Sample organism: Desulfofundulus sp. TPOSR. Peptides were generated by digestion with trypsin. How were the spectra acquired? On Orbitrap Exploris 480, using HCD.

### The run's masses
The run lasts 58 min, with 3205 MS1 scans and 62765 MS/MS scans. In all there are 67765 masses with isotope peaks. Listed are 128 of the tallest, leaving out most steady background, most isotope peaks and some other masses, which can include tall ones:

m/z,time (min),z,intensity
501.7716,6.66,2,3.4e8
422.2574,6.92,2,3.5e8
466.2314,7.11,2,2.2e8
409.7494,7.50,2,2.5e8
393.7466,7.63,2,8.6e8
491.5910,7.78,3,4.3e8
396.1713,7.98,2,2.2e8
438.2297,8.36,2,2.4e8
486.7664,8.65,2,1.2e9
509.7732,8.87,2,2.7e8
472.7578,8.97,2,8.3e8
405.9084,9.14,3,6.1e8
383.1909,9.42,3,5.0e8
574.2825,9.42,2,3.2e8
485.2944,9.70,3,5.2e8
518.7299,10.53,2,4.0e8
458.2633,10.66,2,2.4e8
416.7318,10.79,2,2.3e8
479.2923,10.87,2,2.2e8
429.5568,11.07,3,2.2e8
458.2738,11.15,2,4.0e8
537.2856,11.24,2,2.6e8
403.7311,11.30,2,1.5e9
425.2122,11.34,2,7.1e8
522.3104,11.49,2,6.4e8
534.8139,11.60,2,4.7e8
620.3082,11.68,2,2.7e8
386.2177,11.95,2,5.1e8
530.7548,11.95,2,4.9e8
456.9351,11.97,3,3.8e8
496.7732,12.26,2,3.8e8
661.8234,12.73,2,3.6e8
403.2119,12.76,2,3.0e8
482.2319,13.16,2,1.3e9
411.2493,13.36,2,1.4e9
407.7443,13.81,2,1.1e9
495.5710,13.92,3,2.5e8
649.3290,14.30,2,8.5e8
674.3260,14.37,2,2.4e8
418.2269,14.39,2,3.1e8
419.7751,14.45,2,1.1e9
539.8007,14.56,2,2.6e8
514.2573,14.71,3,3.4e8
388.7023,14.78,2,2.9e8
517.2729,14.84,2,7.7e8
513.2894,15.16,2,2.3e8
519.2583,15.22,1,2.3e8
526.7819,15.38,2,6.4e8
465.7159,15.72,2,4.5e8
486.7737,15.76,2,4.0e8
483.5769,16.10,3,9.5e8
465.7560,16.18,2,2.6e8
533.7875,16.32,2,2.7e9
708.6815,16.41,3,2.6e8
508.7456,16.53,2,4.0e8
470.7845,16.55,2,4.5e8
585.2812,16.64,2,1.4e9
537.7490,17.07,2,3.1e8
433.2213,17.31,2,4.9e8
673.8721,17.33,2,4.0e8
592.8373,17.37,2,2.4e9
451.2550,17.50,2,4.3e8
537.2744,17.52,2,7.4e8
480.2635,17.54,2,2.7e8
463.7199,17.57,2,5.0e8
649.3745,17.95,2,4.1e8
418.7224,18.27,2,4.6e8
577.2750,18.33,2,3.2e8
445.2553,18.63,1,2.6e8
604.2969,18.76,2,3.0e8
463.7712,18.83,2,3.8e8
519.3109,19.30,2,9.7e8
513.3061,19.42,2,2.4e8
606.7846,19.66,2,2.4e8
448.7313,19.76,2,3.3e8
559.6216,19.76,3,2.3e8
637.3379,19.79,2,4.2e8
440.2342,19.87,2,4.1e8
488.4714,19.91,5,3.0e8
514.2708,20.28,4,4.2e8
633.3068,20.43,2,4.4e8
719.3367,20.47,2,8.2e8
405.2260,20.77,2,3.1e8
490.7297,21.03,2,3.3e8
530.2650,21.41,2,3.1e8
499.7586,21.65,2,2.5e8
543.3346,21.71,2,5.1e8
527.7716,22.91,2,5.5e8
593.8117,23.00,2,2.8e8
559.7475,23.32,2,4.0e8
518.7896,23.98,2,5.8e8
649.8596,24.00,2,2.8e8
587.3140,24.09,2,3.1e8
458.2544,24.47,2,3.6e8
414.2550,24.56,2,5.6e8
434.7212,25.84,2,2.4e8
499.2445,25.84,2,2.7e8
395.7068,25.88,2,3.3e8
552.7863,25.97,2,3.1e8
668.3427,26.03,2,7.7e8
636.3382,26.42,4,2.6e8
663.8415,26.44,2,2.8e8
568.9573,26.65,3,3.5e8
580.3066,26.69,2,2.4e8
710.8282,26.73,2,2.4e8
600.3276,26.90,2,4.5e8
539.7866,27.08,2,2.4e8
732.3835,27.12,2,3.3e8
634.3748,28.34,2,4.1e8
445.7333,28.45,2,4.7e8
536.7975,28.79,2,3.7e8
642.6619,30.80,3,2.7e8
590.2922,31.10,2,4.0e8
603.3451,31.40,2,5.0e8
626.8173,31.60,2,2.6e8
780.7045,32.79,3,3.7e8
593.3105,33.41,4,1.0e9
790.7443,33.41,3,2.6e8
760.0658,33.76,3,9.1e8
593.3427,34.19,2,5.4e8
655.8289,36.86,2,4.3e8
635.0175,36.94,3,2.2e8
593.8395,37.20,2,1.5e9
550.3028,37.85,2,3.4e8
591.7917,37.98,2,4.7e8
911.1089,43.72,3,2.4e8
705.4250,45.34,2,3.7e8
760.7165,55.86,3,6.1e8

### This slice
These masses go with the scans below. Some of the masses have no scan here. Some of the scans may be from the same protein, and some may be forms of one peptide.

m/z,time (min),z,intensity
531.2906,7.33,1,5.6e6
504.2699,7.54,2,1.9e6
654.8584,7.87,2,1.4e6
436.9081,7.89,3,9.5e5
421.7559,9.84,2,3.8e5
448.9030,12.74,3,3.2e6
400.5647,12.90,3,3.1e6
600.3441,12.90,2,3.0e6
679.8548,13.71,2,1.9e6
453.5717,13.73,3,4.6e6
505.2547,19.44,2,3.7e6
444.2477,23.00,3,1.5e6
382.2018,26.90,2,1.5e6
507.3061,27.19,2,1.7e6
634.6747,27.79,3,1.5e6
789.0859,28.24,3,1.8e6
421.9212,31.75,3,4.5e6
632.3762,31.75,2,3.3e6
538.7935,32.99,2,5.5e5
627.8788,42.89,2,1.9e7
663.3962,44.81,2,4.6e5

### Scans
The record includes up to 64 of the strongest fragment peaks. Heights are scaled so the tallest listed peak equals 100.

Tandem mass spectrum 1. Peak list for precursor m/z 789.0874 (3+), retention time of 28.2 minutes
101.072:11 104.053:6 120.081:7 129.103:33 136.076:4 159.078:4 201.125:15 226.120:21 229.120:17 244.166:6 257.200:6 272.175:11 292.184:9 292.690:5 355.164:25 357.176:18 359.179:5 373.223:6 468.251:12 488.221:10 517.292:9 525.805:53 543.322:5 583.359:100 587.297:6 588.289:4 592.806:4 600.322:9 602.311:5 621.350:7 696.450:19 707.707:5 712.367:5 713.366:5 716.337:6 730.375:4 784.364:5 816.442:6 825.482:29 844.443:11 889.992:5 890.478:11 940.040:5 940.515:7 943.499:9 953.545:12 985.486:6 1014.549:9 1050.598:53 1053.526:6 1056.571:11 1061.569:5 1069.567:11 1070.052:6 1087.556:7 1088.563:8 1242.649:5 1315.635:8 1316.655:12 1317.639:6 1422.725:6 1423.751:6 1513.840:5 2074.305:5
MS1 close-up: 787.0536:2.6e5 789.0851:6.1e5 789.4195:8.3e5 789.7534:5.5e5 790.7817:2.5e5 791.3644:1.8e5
Candidates, best first:
1) VEQMVEKVSGPMPQEIPLTPR (0.99)
From: ATP-dependent Clp protease ATP-binding subunit ClpC (SAMN02745219_02750, A0A1M6JZ95, Desulfofundulus thermosubterraneus)
Annotated peaks:
101.072 11 imm(Q)
104.053 6 imm(M)
120.081 7 ?
129.103 33 ?
136.076 4 ?
159.078 4 ?
201.125 15 a2
226.120 21 int(PQ)
229.120 17 b2
244.166 6 ?
257.200 6 ?
272.175 11 y2
292.184 9 y5^2
292.690 5 ?
355.164 25 int(PQE)
357.176 18 b3
359.179 5 int(QMV)
373.223 6 y3
468.251 12 int(PQEI)
488.221 10 b4
517.292 9 y9-NH3^2
525.805 53 y9^2
543.322 5 ?
583.359 100 y5
587.297 6 b5
588.289 4 ?
592.806 4 b11^2
600.322 9 ?
602.311 5 ?
621.350 7 ?
696.450 19 y6
707.707 5 ?
712.367 5 ?
713.366 5 ?
716.337 6 b6
730.375 4 ?
784.364 5 ?
816.442 6 y15-H2O^2
825.482 29 y7
844.443 11 b7
889.992 5 y16^2
890.478 11 ?
940.040 5 ?
940.515 7 ?
943.499 9 b8
953.545 12 y8
985.486 6 ?
1014.549 9 ?
1050.598 53 y9
1053.526 6 ?
1056.571 11 ?
1061.569 5 ?
1069.567 11 ?
1070.052 6 ?
1087.556 7 b10
1088.563 8 b10 M+1
1242.649 5 ?
1315.635 8 b12
1316.655 12 ?
1317.639 6 ?
1422.725 6 ?
1423.751 6 ?
1513.840 5 ?
2074.305 5 ?

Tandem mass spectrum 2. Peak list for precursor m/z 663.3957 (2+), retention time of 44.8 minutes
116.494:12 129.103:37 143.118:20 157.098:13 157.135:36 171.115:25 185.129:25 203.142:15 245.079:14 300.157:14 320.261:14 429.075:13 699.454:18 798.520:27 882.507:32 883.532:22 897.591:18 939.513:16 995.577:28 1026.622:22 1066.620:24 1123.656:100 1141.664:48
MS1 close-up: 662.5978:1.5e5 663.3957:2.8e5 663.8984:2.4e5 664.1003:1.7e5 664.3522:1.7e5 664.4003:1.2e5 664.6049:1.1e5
Candidates, best first:
1) IADEVVRVIAGLA (0.99)
From: Uncharacterized conserved protein YloU, alkaline shock protein (Asp23) family (SAMN02745219_01777, A0A1M6GLP0, Desulfofundulus thermosubterraneus)
Annotated peaks:
116.494 12 ?
129.103 37 ?
143.118 20 int(GL-CO)
157.098 13 ?
157.135 36 a2
171.115 25 int(GL)
185.129 25 b2
203.142 15 y2
245.079 14 int(DE)
300.157 14 b3
320.261 14 ?
429.075 13 ?
699.454 18 y7
798.520 27 y8
882.507 32 b8
883.532 22 ?
897.591 18 y9
939.513 16 ?
995.577 28 b9
1026.622 22 y10
1066.620 24 b10
1123.656 100 b11
1141.664 48 y11

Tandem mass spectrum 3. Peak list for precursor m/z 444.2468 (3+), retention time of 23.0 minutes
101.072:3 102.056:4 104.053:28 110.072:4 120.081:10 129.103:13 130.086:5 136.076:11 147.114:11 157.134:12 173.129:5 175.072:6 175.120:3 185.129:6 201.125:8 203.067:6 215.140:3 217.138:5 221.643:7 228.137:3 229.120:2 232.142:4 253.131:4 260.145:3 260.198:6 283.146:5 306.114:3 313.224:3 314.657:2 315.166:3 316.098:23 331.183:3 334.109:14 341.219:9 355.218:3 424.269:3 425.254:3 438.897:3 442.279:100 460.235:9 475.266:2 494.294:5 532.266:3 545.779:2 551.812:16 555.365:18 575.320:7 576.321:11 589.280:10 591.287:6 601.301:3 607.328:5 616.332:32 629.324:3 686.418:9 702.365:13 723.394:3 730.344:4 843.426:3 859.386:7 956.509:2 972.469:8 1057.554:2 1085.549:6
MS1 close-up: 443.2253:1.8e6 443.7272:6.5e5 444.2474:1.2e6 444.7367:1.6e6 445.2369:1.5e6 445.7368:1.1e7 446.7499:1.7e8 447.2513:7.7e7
Candidates, best first:
1) VEDRLSEELLK (0.99)
From: ATP-dependent Clp protease ATP-binding subunit ClpC (SAMN02745219_02750, A0A1M6JZ95, Desulfofundulus thermosubterraneus)
Annotated peaks:
101.072 3 ?
102.056 4 imm(E)
104.053 28 ?
110.072 4 ?
120.081 10 ?
129.103 13 y1-H2O
130.086 5 y1-NH3
136.076 11 ?
147.114 11 y1
157.134 12 ?
173.129 5 ?
175.072 6 ?
175.120 3 ?
185.129 6 ?
201.125 8 a2
203.067 6 ?
215.140 3 ?
217.138 5 ?
221.643 7 ?
228.137 3 ?
229.120 2 b2
232.142 4 ?
253.131 4 ?
260.145 3 ?
260.198 6 y2
283.146 5 ?
306.114 3 ?
313.224 3 ?
314.657 2 ?
315.166 3 ?
316.098 23 ?
331.183 3 ?
334.109 14 ?
341.219 9 ?
355.218 3 ?
424.269 3 ?
425.254 3 ?
438.897 3 ?
442.279 100 ?
460.235 9 ?
475.266 2 ?
494.294 5 y8^2
532.266 3 ?
545.779 2 ?
551.812 16 y9^2
555.365 18 ?
575.320 7 ?
576.321 11 ?
589.280 10 ?
591.287 6 ?
601.301 3 ?
607.328 5 y10-H2O^2
616.332 32 y10^2
629.324 3 ?
686.418 9 ?
702.365 13 ?
723.394 3 ?
730.344 4 ?
843.426 3 ?
859.386 7 ?
956.509 2 ?
972.469 8 ?
1057.554 2 ?
1085.549 6 ?

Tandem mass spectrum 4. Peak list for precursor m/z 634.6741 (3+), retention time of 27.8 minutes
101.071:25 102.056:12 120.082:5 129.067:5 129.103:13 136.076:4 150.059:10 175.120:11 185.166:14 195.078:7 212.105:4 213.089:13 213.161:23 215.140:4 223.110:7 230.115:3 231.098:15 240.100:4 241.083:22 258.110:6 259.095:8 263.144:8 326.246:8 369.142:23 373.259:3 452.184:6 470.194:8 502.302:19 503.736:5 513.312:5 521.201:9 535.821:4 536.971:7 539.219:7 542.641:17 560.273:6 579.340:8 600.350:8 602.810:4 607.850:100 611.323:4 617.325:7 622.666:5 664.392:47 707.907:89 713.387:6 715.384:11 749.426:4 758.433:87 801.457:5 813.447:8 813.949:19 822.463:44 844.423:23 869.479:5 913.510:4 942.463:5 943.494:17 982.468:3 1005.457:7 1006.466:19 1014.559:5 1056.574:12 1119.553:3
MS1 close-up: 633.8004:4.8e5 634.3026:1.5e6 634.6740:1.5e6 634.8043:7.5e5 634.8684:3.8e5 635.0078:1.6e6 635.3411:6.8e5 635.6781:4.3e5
Candidates, best first:
1) EEQTSLGSIRIADEVVR (0.99)
From: Uncharacterized conserved protein YloU, alkaline shock protein (Asp23) family (SAMN02745219_01777, A0A1M6GLP0, Desulfofundulus thermosubterraneus)
Annotated peaks:
101.071 25 imm(Q)
102.056 12 a1
120.082 5 ?
129.067 5 ?
129.103 13 ?
136.076 4 ?
150.059 10 ?
175.120 11 y1
185.166 14 ?
195.078 7 ?
212.105 4 int(QT-H2O)
213.089 13 ?
213.161 23 ?
215.140 4 ?
223.110 7 ?
230.115 3 int(QT)
231.098 15 a2
240.100 4 int(EQ-H2O)
241.083 22 b2-H2O
258.110 6 int(EQ)
259.095 8 b2
263.144 8 ?
326.246 8 ?
369.142 23 b3-H2O
373.259 3 y3
452.184 6 ?
470.194 8 b4-H2O
502.302 19 y4
503.736 5 ?
513.312 5 ?
521.201 9 ?
535.821 4 y9^2
536.971 7 ?
539.219 7 ?
542.641 17 ?
560.273 6 ?
579.340 8 y10^2
600.350 8 ?
602.810 4 ?
607.850 100 y11^2
611.323 4 ?
617.325 7 y5
622.666 5 ?
664.392 47 y12^2
707.907 89 y13^2
713.387 6 ?
715.384 11 ?
749.426 4 y14-H2O^2
758.433 87 y14^2
801.457 5 y7
813.447 8 ?
813.949 19 y15-NH3^2
822.463 44 y15^2
844.423 23 ?
869.479 5 ?
913.510 4 ?
942.463 5 ?
943.494 17 ?
982.468 3 ?
1005.457 7 ?
1006.466 19 ?
1014.559 5 ?
1056.574 12 ?
1119.553 3 ?

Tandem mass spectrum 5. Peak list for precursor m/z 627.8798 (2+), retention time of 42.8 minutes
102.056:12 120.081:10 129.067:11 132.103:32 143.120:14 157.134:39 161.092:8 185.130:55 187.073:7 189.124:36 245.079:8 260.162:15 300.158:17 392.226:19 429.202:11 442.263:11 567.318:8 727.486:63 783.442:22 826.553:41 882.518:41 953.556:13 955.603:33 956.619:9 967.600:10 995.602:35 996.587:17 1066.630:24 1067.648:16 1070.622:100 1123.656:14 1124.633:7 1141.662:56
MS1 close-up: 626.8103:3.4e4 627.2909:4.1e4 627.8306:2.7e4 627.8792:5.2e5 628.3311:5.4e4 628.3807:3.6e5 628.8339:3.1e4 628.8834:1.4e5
Relative to scan 2, the neutral mass is about 71.03 Da lighter. Recurring here: scan 2's b2, b3, b8, b10 and b11. Moved by the same mass: that scan's y8 to 727.49 (y7 here), y9 to 826.55 (y8 here), y10 to 955.60 (y9 here), y11 to 1070.62 (y10 here).
Candidates, best first:
1) IADEVVRVIAGL (0.99)
From: Uncharacterized conserved protein YloU, alkaline shock protein (Asp23) family (SAMN02745219_01777, A0A1M6GLP0, Desulfofundulus thermosubterraneus)
Annotated peaks:
102.056 12 imm(E)
120.081 10 ?
129.067 11 int(AG)
132.103 32 y1
143.120 14 ?
157.134 39 a2
161.092 8 ?
185.130 55 b2
187.073 7 int(AD)
189.124 36 y2
245.079 8 int(DE)
260.162 15 y3
300.158 17 b3
392.226 19 b7^2
429.202 11 b4
442.263 11 ?
567.318 8 ?
727.486 63 y7
783.442 22 b7
826.553 41 y8
882.518 41 b8
953.556 13 ?
955.603 33 y9
956.619 9 ?
967.600 10 a9
995.602 35 b9
996.587 17 ?
1066.630 24 b10
1067.648 16 ?
1070.622 100 y10
1123.656 14 b11
1124.633 7 y11-NH3
1141.662 56 y11

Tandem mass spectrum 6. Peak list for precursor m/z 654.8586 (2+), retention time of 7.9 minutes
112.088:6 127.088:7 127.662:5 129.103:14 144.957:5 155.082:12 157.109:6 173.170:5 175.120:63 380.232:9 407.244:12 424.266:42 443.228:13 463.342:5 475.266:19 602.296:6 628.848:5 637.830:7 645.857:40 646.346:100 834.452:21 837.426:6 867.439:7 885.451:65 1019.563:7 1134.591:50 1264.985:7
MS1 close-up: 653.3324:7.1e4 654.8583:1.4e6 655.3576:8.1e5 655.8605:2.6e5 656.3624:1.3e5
Candidates, best first:
1) GPIRPPSEGKDR (0.85)
From: Radical SAM superfamily protein (SAMN02745219_00382, A0A1M6BBW2, Desulfofundulus thermosubterraneus)
Annotated peaks:
112.088 6 imm(R-NH3)
127.088 7 a2
127.662 5 ?
129.103 14 ?
144.957 5 ?
155.082 12 b2
157.109 6 y1-H2O
173.170 5 ?
175.120 63 y1
380.232 9 ?
407.244 12 b4-NH3
424.266 42 b4
443.228 13 y8^2
463.342 5 ?
475.266 19 y4
602.296 6 ?
628.848 5 ?
637.830 7 ?
645.857 40 precursor-H2O^2
646.346 100 precursor-NH3^2
834.452 21 b8
837.426 6 ?
867.439 7 y8-H2O
885.451 65 y8
1019.563 7 b10
1134.591 50 b11
1264.985 7 ?

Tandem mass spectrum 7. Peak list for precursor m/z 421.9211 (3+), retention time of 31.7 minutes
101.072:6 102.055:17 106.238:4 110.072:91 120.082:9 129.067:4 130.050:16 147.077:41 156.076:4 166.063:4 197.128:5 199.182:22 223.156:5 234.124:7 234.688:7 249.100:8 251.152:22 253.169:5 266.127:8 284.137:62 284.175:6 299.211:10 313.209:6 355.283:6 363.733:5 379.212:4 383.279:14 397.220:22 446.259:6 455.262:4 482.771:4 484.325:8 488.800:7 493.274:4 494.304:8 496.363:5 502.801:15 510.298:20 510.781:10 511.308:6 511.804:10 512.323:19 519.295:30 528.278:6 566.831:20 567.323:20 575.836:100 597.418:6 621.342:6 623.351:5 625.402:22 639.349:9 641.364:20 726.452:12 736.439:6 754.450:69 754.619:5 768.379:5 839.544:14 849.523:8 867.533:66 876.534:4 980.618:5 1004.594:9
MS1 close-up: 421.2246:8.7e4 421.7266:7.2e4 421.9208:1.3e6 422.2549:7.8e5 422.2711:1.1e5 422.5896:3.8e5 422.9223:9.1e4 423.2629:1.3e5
Candidates, best first:
1) LLRLEEILHQ (0.99)
From: ATP-dependent Clp protease ATP-binding subunit ClpC (SAMN02745219_02750, A0A1M6JZ95, Desulfofundulus thermosubterraneus)
Annotated peaks:
101.072 6 imm(Q)
102.055 17 imm(E)
106.238 4 ?
110.072 91 imm(H)
120.082 9 ?
129.067 4 y1-H2O
130.050 16 y1-NH3
147.077 41 y1
156.076 4 ?
166.063 4 ?
197.128 5 ?
199.182 22 a2
223.156 5 int(LH-CO)
234.124 7 ?
234.688 7 ?
249.100 8 ?
251.152 22 int(LH)
253.169 5 ?
266.127 8 y2-H2O
284.137 62 y2
284.175 6 ?
299.211 10 ?
313.209 6 b5^2
355.283 6 a3
363.733 5 ?
379.212 4 y3-H2O
383.279 14 b3
397.220 22 y3
446.259 6 ?
455.262 4 ?
482.771 4 ?
484.325 8 ?
488.800 7 ?
493.274 4 y4-NH3
494.304 8 ?
496.363 5 b4
502.801 15 ?
510.298 20 y4
510.781 10 y8-NH3^2
511.308 6 ?
511.804 10 ?
512.323 19 int(LRLE)
519.295 30 y8^2
528.278 6 int(RLEE)
566.831 20 y9-H2O^2
567.323 20 y9-NH3^2
575.836 100 y9^2
597.418 6 ?
621.342 6 y5-H2O
623.351 5 ?
625.402 22 b5
639.349 9 y5
641.364 20 ?
726.452 12 a6
736.439 6 b6-H2O
754.450 69 b6
754.619 5 ?
768.379 5 y6
839.544 14 a7
849.523 8 b7-H2O
867.533 66 b7
876.534 4 ?
980.618 5 b8
1004.594 9 ?

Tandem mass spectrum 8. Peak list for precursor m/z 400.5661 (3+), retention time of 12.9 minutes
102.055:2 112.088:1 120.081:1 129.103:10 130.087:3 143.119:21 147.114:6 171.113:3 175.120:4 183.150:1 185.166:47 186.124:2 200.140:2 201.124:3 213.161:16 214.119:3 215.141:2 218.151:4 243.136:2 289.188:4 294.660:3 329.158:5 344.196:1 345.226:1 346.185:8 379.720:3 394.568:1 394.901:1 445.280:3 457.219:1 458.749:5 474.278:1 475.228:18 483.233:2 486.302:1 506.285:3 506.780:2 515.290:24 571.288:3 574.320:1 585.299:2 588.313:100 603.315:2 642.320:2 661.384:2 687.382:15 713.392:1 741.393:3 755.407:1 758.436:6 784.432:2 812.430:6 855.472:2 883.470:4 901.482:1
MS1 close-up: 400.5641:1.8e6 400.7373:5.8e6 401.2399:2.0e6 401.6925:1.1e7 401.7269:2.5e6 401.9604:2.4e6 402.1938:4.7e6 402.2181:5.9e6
Candidates, best first:
1) GLIREGEGVAAK (0.99)
From: ATP-dependent Clp protease ATP-binding subunit ClpC (SAMN02745219_02750, A0A1M6JZ95, Desulfofundulus thermosubterraneus)
Annotated peaks:
102.055 2 imm(E)
112.088 1 imm(R-NH3)
120.081 1 ?
129.103 10 y1-H2O
130.087 3 y1-NH3
143.119 21 a2
147.114 6 y1
171.113 3 b2
175.120 4 ?
183.150 1 ?
185.166 47 ?
186.124 2 ?
200.140 2 y2-H2O
201.124 3 y2-NH3
213.161 16 ?
214.119 3 ?
215.141 2 ?
218.151 4 y2
243.136 2 ?
289.188 4 y3
294.660 3 ?
329.158 5 ?
344.196 1 ?
345.226 1 ?
346.185 8 ?
379.720 3 ?
394.568 1 ?
394.901 1 ?
445.280 3 y5
457.219 1 ?
458.749 5 y9^2
474.278 1 ?
475.228 18 ?
483.233 2 ?
486.302 1 ?
506.285 3 y10-H2O^2
506.780 2 y10-NH3^2
515.290 24 y10^2
571.288 3 ?
574.320 1 y6
585.299 2 ?
588.313 100 ?
603.315 2 ?
642.320 2 ?
661.384 2 ?
687.382 15 ?
713.392 1 ?
741.393 3 ?
755.407 1 b7
758.436 6 ?
784.432 2 a8
812.430 6 b8
855.472 2 ?
883.470 4 ?
901.482 1 ?

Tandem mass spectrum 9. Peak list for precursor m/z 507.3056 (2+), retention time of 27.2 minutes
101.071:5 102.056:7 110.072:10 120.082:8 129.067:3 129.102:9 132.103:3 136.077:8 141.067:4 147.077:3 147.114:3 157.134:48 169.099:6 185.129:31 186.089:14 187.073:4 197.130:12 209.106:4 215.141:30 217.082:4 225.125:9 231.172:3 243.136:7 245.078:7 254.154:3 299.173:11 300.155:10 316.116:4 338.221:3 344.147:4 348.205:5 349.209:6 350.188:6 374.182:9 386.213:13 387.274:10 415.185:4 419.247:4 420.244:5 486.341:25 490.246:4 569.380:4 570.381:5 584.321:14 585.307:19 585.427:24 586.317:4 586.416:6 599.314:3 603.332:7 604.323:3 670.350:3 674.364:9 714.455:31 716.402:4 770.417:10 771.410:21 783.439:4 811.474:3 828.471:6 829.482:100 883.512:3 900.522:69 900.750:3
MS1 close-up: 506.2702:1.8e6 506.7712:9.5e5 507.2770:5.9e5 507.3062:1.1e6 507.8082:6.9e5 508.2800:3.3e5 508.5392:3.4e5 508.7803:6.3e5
Against scan 5, the neutral mass is about 241.15 Da lighter. The peaks in common include scan 5's b2, b3, b7 and y1. Shifted by that mass: that scan's y7 to 486.34 (y4 here), y9 to 714.46 (y6 here), y10 to 829.48 (y7 here), y11 to 900.52 (y8 here).
Candidates, best first:
1) IADEVVRVI (0.99)
From: Uncharacterized conserved protein YloU, alkaline shock protein (Asp23) family (SAMN02745219_01777, A0A1M6GLP0, Desulfofundulus thermosubterraneus)
Annotated peaks:
101.071 5 ?
102.056 7 imm(E)
110.072 10 ?
120.082 8 ?
129.067 3 ?
129.102 9 ?
132.103 3 y1
136.077 8 ?
141.067 4 ?
147.077 3 ?
147.114 3 ?
157.134 48 a2
169.099 6 ?
185.129 31 b2
186.089 14 ?
187.073 4 int(AD)
197.130 12 ?
209.106 4 ?
215.141 30 ?
217.082 4 int(DE-CO)
225.125 9 ?
231.172 3 y2
243.136 7 ?
245.078 7 int(DE)
254.154 3 ?
299.173 11 ?
300.155 10 b3
316.116 4 int(ADE)
338.221 3 ?
344.147 4 int(DEV)
348.205 5 ?
349.209 6 ?
350.188 6 ?
374.182 9 ?
386.213 13 ?
387.274 10 y3
415.185 4 int(ADEV)
419.247 4 ?
420.244 5 ?
486.341 25 y4
490.246 4 ?
569.380 4 ?
570.381 5 ?
584.321 14 ?
585.307 19 ?
585.427 24 ?
586.317 4 ?
586.416 6 ?
599.314 3 ?
603.332 7 ?
604.323 3 ?
670.350 3 ?
674.364 9 ?
714.455 31 y6
716.402 4 ?
770.417 10 ?
771.410 21 ?
783.439 4 b7
811.474 3 y7-H2O
828.471 6 ?
829.482 100 y7
883.512 3 ?
900.522 69 y8
900.750 3 ?

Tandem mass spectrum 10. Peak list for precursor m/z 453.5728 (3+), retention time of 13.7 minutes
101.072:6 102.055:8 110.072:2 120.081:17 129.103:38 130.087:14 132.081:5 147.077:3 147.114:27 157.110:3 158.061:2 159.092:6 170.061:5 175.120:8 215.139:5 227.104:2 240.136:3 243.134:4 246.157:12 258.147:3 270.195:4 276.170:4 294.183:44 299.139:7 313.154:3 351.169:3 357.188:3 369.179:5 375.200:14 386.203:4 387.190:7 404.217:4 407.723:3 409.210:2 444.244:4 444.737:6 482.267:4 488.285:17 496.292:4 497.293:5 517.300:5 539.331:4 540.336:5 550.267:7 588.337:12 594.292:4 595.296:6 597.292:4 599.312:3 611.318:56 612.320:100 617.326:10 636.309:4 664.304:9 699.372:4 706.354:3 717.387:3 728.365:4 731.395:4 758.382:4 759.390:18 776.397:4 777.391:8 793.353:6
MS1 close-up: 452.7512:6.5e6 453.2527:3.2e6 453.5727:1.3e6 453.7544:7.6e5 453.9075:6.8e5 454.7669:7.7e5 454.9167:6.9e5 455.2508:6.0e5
Candidates, best first:
1) WKTEPEAIQEK (0.99)
From: Ferredoxin (SAMN02745219_02238, A0A1M6I7X9, Desulfofundulus thermosubterraneus)
Annotated peaks:
101.072 6 imm(Q)
102.055 8 imm(E)
110.072 2 ?
120.081 17 ?
129.103 38 y1-H2O
130.087 14 y1-NH3
132.081 5 ?
147.077 3 ?
147.114 27 y1
157.110 3 ?
158.061 2 ?
159.092 6 imm(W)
170.061 5 ?
175.120 8 ?
215.139 5 ?
227.104 2 ?
240.136 3 ?
243.134 4 ?
246.157 12 ?
258.147 3 y2-H2O
270.195 4 ?
276.170 4 ?
294.183 44 ?
299.139 7 ?
313.154 3 b5-NH3^2
351.169 3 ?
357.188 3 ?
369.179 5 ?
375.200 14 ?
386.203 4 y3-H2O
387.190 7 y3-NH3
404.217 4 y3
407.723 3 y7^2
409.210 2 ?
444.244 4 ?
444.737 6 ?
482.267 4 ?
488.285 17 ?
496.292 4 ?
497.293 5 ?
517.300 5 y4
539.331 4 ?
540.336 5 ?
550.267 7 ?
588.337 12 y5
594.292 4 ?
595.296 6 ?
597.292 4 ?
599.312 3 ?
611.318 56 ?
612.320 100 ?
617.326 10 ?
636.309 4 ?
664.304 9 ?
699.372 4 y6-H2O
706.354 3 ?
717.387 3 y6
728.365 4 ?
731.395 4 ?
758.382 4 ?
759.390 18 ?
776.397 4 ?
777.391 8 ?
793.353 6 ?

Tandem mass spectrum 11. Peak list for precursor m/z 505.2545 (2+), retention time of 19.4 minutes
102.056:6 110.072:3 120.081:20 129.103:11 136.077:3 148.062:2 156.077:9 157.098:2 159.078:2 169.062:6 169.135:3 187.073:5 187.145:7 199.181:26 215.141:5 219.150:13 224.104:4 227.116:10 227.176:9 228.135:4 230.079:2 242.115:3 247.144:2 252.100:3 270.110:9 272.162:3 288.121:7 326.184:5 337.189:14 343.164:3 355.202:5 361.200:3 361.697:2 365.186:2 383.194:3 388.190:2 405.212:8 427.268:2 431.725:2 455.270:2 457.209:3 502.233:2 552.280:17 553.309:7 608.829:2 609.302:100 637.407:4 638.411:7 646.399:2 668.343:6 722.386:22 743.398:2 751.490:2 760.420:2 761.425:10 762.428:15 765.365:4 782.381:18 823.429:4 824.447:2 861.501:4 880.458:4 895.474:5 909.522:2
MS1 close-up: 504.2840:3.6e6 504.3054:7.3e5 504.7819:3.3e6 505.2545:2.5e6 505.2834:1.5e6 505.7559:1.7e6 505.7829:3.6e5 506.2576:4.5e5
Candidates, best first:
1) EGTLGFRTE (0.99)
From: ATP-dependent Clp protease ATP-binding subunit ClpC (SAMN02745219_02750, A0A1M6JZ95, Desulfofundulus thermosubterraneus)
Annotated peaks:
102.056 6 a1
110.072 3 ?
120.081 20 imm(F)
129.103 11 ?
136.077 3 ?
148.062 2 y1
156.077 9 ?
157.098 2 ?
159.078 2 a2
169.062 6 b2-H2O
169.135 3 ?
187.073 5 b2
187.145 7 int(TL-CO)
199.181 26 ?
215.141 5 int(TL)
219.150 13 ?
224.104 4 ?
227.116 10 ?
227.176 9 ?
228.135 4 ?
230.079 2 ?
242.115 3 ?
247.144 2 ?
252.100 3 ?
270.110 9 b3-H2O
272.162 3 int(GTL)
288.121 7 b3
326.184 5 ?
337.189 14 ?
343.164 3 ?
355.202 5 ?
361.200 3 int(GFR)
361.697 2 y6^2
365.186 2 ?
383.194 3 b4-H2O
388.190 2 ?
405.212 8 y3
427.268 2 ?
431.725 2 b8^2
455.270 2 ?
457.209 3 ?
502.233 2 ?
552.280 17 y4
553.309 7 ?
608.829 2 ?
609.302 100 y5
637.407 4 ?
638.411 7 ?
646.399 2 ?
668.343 6 ?
722.386 22 y6
743.398 2 ?
751.490 2 ?
760.420 2 ?
761.425 10 ?
762.428 15 ?
765.365 4 ?
782.381 18 ?
823.429 4 y7
824.447 2 ?
861.501 4 ?
880.458 4 y8
895.474 5 ?
909.522 2 ?

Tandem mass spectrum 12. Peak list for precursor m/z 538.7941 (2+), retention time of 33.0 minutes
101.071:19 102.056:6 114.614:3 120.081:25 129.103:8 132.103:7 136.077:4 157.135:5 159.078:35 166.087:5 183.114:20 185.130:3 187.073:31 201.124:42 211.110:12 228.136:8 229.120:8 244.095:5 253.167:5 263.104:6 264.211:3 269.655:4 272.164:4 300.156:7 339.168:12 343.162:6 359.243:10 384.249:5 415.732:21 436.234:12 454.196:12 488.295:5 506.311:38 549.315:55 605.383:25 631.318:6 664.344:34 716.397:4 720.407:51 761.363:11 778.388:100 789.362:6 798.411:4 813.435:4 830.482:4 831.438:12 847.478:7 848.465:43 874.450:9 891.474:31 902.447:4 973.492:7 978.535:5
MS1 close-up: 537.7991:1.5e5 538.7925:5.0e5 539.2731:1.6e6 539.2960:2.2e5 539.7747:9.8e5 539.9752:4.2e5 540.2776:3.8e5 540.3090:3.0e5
Candidates, best first:
1) EVQDVFRAL (0.99)
From: Ferredoxin (SAMN02745219_02238, A0A1M6I7X9, Desulfofundulus thermosubterraneus)
Annotated peaks:
101.071 19 imm(Q)
102.056 6 a1
114.614 3 ?
120.081 25 imm(F)
129.103 8 ?
132.103 7 y1
136.077 4 ?
157.135 5 ?
159.078 35 ?
166.087 5 ?
183.114 20 ?
185.130 3 y2-H2O
187.073 31 ?
201.124 42 a2
211.110 12 b2-H2O
228.136 8 int(VQ)
229.120 8 b2
244.095 5 int(QD)
253.167 5 ?
263.104 6 ?
264.211 3 ?
269.655 4 ?
272.164 4 ?
300.156 7 ?
339.168 12 b3-H2O
343.162 6 int(VQD)
359.243 10 y3
384.249 5 ?
415.732 21 y7-H2O^2
436.234 12 ?
454.196 12 b4-H2O
488.295 5 ?
506.311 38 y4
549.315 55 ?
605.383 25 y5
631.318 6 ?
664.344 34 ?
716.397 4 ?
720.407 51 y6
761.363 11 ?
778.388 100 ?
789.362 6 ?
798.411 4 ?
813.435 4 ?
830.482 4 ?
831.438 12 y7-NH3
847.478 7 ?
848.465 43 y7
874.450 9 b7
891.474 31 ?
902.447 4 ?
973.492 7 ?
978.535 5 ?

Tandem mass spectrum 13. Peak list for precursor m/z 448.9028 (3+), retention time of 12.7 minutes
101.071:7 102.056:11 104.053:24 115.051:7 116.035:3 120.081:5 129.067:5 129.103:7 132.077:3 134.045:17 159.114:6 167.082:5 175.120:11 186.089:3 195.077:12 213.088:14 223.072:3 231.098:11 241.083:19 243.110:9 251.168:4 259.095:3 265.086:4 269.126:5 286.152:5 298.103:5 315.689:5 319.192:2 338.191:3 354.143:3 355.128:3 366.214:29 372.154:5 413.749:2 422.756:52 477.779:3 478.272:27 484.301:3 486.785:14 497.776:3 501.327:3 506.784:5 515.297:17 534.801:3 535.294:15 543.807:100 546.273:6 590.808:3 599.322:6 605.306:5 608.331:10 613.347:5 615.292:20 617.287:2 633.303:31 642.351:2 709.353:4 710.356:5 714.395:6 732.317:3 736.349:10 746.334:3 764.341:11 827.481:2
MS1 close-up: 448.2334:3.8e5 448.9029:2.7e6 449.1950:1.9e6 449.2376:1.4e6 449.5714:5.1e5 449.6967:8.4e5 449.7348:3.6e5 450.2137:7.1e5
Candidates, best first:
1) EEGGQLTEAVRR (0.99)
From: ATP-dependent Clp protease ATP-binding subunit ClpC (SAMN02745219_02750, A0A1M6JZ95, Desulfofundulus thermosubterraneus)
Annotated peaks:
101.071 7 imm(Q)
102.056 11 a1
104.053 24 ?
115.051 7 int(GG)
116.035 3 ?
120.081 5 ?
129.067 5 ?
129.103 7 ?
132.077 3 ?
134.045 17 ?
159.114 6 ?
167.082 5 ?
175.120 11 y1
186.089 3 int(GQ)
195.077 12 ?
213.088 14 ?
223.072 3 ?
231.098 11 a2
241.083 19 b2-H2O
243.110 9 int(GGQ)
251.168 4 y4^2
259.095 3 b2
265.086 4 ?
269.126 5 ?
286.152 5 ?
298.103 5 b3-H2O
315.689 5 y5^2
319.192 2 ?
338.191 3 ?
354.143 3 ?
355.128 3 b4-H2O
366.214 29 y6^2
372.154 5 int(EGGQ)
413.749 2 y7-H2O^2
422.756 52 y7^2
477.779 3 y8-H2O^2
478.272 27 y8-NH3^2
484.301 3 y4-NH3
486.785 14 y8^2
497.776 3 ?
501.327 3 y4
506.784 5 y9-NH3^2
515.297 17 y9^2
534.801 3 y10-H2O^2
535.294 15 y10-NH3^2
543.807 100 y10^2
546.273 6 ?
590.808 3 ?
599.322 6 y11-H2O^2
605.306 5 ?
608.331 10 y11^2
613.347 5 y5-NH3
615.292 20 ?
617.287 2 ?
633.303 31 ?
642.351 2 ?
709.353 4 ?
710.356 5 ?
714.395 6 y6-NH3
732.317 3 ?
736.349 10 ?
746.334 3 ?
764.341 11 ?
827.481 2 y7-NH3

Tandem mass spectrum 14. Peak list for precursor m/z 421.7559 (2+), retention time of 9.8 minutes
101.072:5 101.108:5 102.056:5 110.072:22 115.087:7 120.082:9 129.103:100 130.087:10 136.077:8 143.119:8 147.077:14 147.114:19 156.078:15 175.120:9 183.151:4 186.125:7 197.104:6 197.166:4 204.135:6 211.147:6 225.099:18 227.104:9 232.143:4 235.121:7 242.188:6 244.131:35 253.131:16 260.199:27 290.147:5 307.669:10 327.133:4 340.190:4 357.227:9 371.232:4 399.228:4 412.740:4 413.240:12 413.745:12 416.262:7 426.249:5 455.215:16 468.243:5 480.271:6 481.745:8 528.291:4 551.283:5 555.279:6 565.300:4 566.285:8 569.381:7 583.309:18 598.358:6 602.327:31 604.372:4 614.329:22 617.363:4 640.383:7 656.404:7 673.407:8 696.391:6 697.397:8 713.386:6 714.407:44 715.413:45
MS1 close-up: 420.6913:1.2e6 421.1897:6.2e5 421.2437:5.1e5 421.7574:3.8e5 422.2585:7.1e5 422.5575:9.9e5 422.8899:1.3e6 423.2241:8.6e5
Candidates, best first:
1) KPLEDLK (0.95)
From: Radical SAM superfamily protein (SAMN02745219_00382, A0A1M6BBW2, Desulfofundulus thermosubterraneus)
Annotated peaks:
101.072 5 ?
101.108 5 a1
102.056 5 imm(E)
110.072 22 ?
115.087 7 ?
120.082 9 ?
129.103 100 y1-H2O
130.087 10 y1-NH3
136.077 8 ?
143.119 8 ?
147.077 14 ?
147.114 19 y1
156.078 15 ?
175.120 9 ?
183.151 4 ?
186.125 7 ?
197.104 6 ?
197.166 4 ?
204.135 6 ?
211.147 6 ?
225.099 18 ?
227.104 9 ?
232.143 4 ?
235.121 7 ?
242.188 6 y2-H2O
244.131 35 ?
253.131 16 ?
260.199 27 y2
290.147 5 ?
307.669 10 ?
327.133 4 ?
340.190 4 b6-NH3^2
357.227 9 ?
371.232 4 ?
399.228 4 ?
412.740 4 ?
413.240 12 precursor-NH3^2
413.745 12 precursor-NH3^2 M+1
416.262 7 ?
426.249 5 ?
455.215 16 int(PLED)
468.243 5 ?
480.271 6 ?
481.745 8 ?
528.291 4 ?
551.283 5 ?
555.279 6 ?
565.300 4 b5-H2O
566.285 8 b5-NH3
569.381 7 ?
583.309 18 b5
598.358 6 ?
602.327 31 ?
604.372 4 ?
614.329 22 ?
617.363 4 y5
640.383 7 ?
656.404 7 ?
673.407 8 ?
696.391 6 b6
697.397 8 ?
713.386 6 ?
714.407 44 y6
715.413 45 ?

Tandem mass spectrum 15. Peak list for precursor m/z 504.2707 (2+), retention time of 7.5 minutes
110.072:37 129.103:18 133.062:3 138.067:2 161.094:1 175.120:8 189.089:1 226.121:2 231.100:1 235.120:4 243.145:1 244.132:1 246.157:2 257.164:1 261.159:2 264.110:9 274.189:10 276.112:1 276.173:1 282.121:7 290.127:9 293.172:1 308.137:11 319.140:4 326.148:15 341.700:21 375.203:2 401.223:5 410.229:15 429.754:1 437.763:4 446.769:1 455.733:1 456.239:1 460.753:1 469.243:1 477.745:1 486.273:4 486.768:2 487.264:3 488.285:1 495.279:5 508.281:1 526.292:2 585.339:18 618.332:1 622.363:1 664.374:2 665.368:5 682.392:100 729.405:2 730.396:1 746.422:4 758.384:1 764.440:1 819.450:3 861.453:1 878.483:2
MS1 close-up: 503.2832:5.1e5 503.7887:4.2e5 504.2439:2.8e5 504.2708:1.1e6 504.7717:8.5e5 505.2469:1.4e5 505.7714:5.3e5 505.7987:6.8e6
Candidates, best first: unassigned

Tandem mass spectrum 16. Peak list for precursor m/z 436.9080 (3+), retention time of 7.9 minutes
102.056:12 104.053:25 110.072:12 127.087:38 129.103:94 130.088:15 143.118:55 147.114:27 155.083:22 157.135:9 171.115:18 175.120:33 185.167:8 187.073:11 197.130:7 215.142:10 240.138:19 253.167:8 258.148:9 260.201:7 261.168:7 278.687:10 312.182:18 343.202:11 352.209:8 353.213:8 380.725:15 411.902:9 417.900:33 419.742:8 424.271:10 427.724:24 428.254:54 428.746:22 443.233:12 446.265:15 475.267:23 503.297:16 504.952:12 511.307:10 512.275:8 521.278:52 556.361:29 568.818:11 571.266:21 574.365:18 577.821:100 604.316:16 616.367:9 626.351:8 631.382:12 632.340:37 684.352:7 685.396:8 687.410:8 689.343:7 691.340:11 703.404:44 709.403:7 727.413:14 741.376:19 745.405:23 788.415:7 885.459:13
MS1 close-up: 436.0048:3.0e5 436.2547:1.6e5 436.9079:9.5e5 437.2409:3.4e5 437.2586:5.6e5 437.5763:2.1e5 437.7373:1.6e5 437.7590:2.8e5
The same neutral mass as scan 6, at another charge and at about the same time. Shared peaks include scan 6's b2, b4, y1, y4, y8 and y8^2.
Candidates, best first:
1) GPIRPPSEGKDR (0.99)
From: Radical SAM superfamily protein (SAMN02745219_00382, A0A1M6BBW2, Desulfofundulus thermosubterraneus)
Annotated peaks:
102.056 12 imm(E)
104.053 25 ?
110.072 12 ?
127.087 38 a2
129.103 94 ?
130.088 15 ?
143.118 55 ?
147.114 27 ?
155.083 22 b2
157.135 9 ?
171.115 18 ?
175.120 33 y1
185.167 8 ?
187.073 11 ?
197.130 7 ?
215.142 10 ?
240.138 19 ?
253.167 8 ?
258.148 9 ?
260.201 7 ?
261.168 7 b5^2
278.687 10 ?
312.182 18 ?
343.202 11 ?
352.209 8 ?
353.213 8 b7^2
380.725 15 ?
411.902 9 ?
417.900 33 y11^3
419.742 8 ?
424.271 10 b4
427.724 24 ?
428.254 54 ?
428.746 22 ?
443.233 12 y8^2
446.265 15 ?
475.267 23 y4
503.297 16 ?
504.952 12 ?
511.307 10 ?
512.275 8 y9-H2O^2
521.278 52 y9^2
556.361 29 ?
568.818 11 y10-H2O^2
571.266 21 ?
574.365 18 ?
577.821 100 y10^2
604.316 16 y5
616.367 9 ?
626.351 8 y11^2
631.382 12 ?
632.340 37 ?
684.352 7 ?
685.396 8 ?
687.410 8 b7-H2O
689.343 7 ?
691.340 11 y6
703.404 44 ?
709.403 7 ?
727.413 14 ?
741.376 19 ?
745.405 23 ?
788.415 7 ?
885.459 13 y8

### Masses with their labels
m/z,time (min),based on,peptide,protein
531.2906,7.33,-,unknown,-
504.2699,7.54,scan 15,unknown,-
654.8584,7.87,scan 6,GPIRPPSEGKDR,Radical SAM superfamily protein (A0A1M6BBW2)
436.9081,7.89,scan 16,GPIRPPSEGKDR,Radical SAM superfamily protein (A0A1M6BBW2)
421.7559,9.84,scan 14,KPLEDLK,Radical SAM superfamily protein (A0A1M6BBW2)
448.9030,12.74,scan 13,EEGGQLTEAVRR,ATP-dependent Clp protease ATP-binding subunit ClpC (A0A1M6JZ95)
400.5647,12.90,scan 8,GLIREGEGVAAK,ATP-dependent Clp protease ATP-binding subunit ClpC (A0A1M6JZ95)
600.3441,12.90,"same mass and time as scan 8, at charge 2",GLIREGEGVAAK,ATP-dependent Clp protease ATP-binding subunit ClpC (A0A1M6JZ95)
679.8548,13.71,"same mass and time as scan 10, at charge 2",WKTEPEAIQEK,Ferredoxin (A0A1M6I7X9)
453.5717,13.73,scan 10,WKTEPEAIQEK,Ferredoxin (A0A1M6I7X9)
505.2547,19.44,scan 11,EGTLGFRTE,ATP-dependent Clp protease ATP-binding subunit ClpC (A0A1M6JZ95)
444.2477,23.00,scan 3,VEDRLSEELLK,ATP-dependent Clp protease ATP-binding subunit ClpC (A0A1M6JZ95)
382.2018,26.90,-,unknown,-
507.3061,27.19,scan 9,IADEVVRVI,"Uncharacterized conserved protein YloU, alkaline shock protein (Asp23) family (A0A1M6GLP0)"
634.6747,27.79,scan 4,EEQTSLGSIRIADEVVR,"Uncharacterized conserved protein YloU, alkaline shock protein (Asp23) family (A0A1M6GLP0)"
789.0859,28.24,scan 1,VEQMVEKVSGPMPQEIPLTPR,ATP-dependent Clp protease ATP-binding subunit ClpC (A0A1M6JZ95)
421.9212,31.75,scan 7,LLRLEEILHQ,ATP-dependent Clp protease ATP-binding subunit ClpC (A0A1M6JZ95)
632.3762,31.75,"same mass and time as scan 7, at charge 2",LLRLEEILHQ,ATP-dependent Clp protease ATP-binding subunit ClpC (A0A1M6JZ95)
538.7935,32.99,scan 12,EVQDVFRAL,Ferredoxin (A0A1M6I7X9)
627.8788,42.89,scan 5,IADEVVRVIAGL,"Uncharacterized conserved protein YloU, alkaline shock protein (Asp23) family (A0A1M6GLP0)"
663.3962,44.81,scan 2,IADEVVRVIAGLA,"Uncharacterized conserved protein YloU, alkaline shock protein (Asp23) family (A0A1M6GLP0)"

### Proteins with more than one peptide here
- Scans 1, 3, 7, 8, 11 and 13: 6 peptides of ATP-dependent Clp protease ATP-binding subunit ClpC (SAMN02745219_02750, A0A1M6JZ95, Desulfofundulus thermosubterraneus). These scans cover residues 37-48, 64-84, 504-513, 602-613, 673-681 and 779-789 of its 828 residues.
- Scans 2, 4, 5 and 9: 4 peptides of Uncharacterized conserved protein YloU, alkaline shock protein (Asp23) family (SAMN02745219_01777, A0A1M6GLP0, Desulfofundulus thermosubterraneus). These scans cover residues 18-40 of its 141 residues.
- Scans 6, 14 and 16: 2 peptides of Radical SAM superfamily protein (SAMN02745219_00382, A0A1M6BBW2, Desulfofundulus thermosubterraneus). These scans cover residues 16-27 and 179-185 of its 408 residues.
- Scans 10 and 12: 2 peptides of Ferredoxin (SAMN02745219_02238, A0A1M6I7X9, Desulfofundulus thermosubterraneus). These scans cover residues 245-255 and 332-340 of its 368 residues.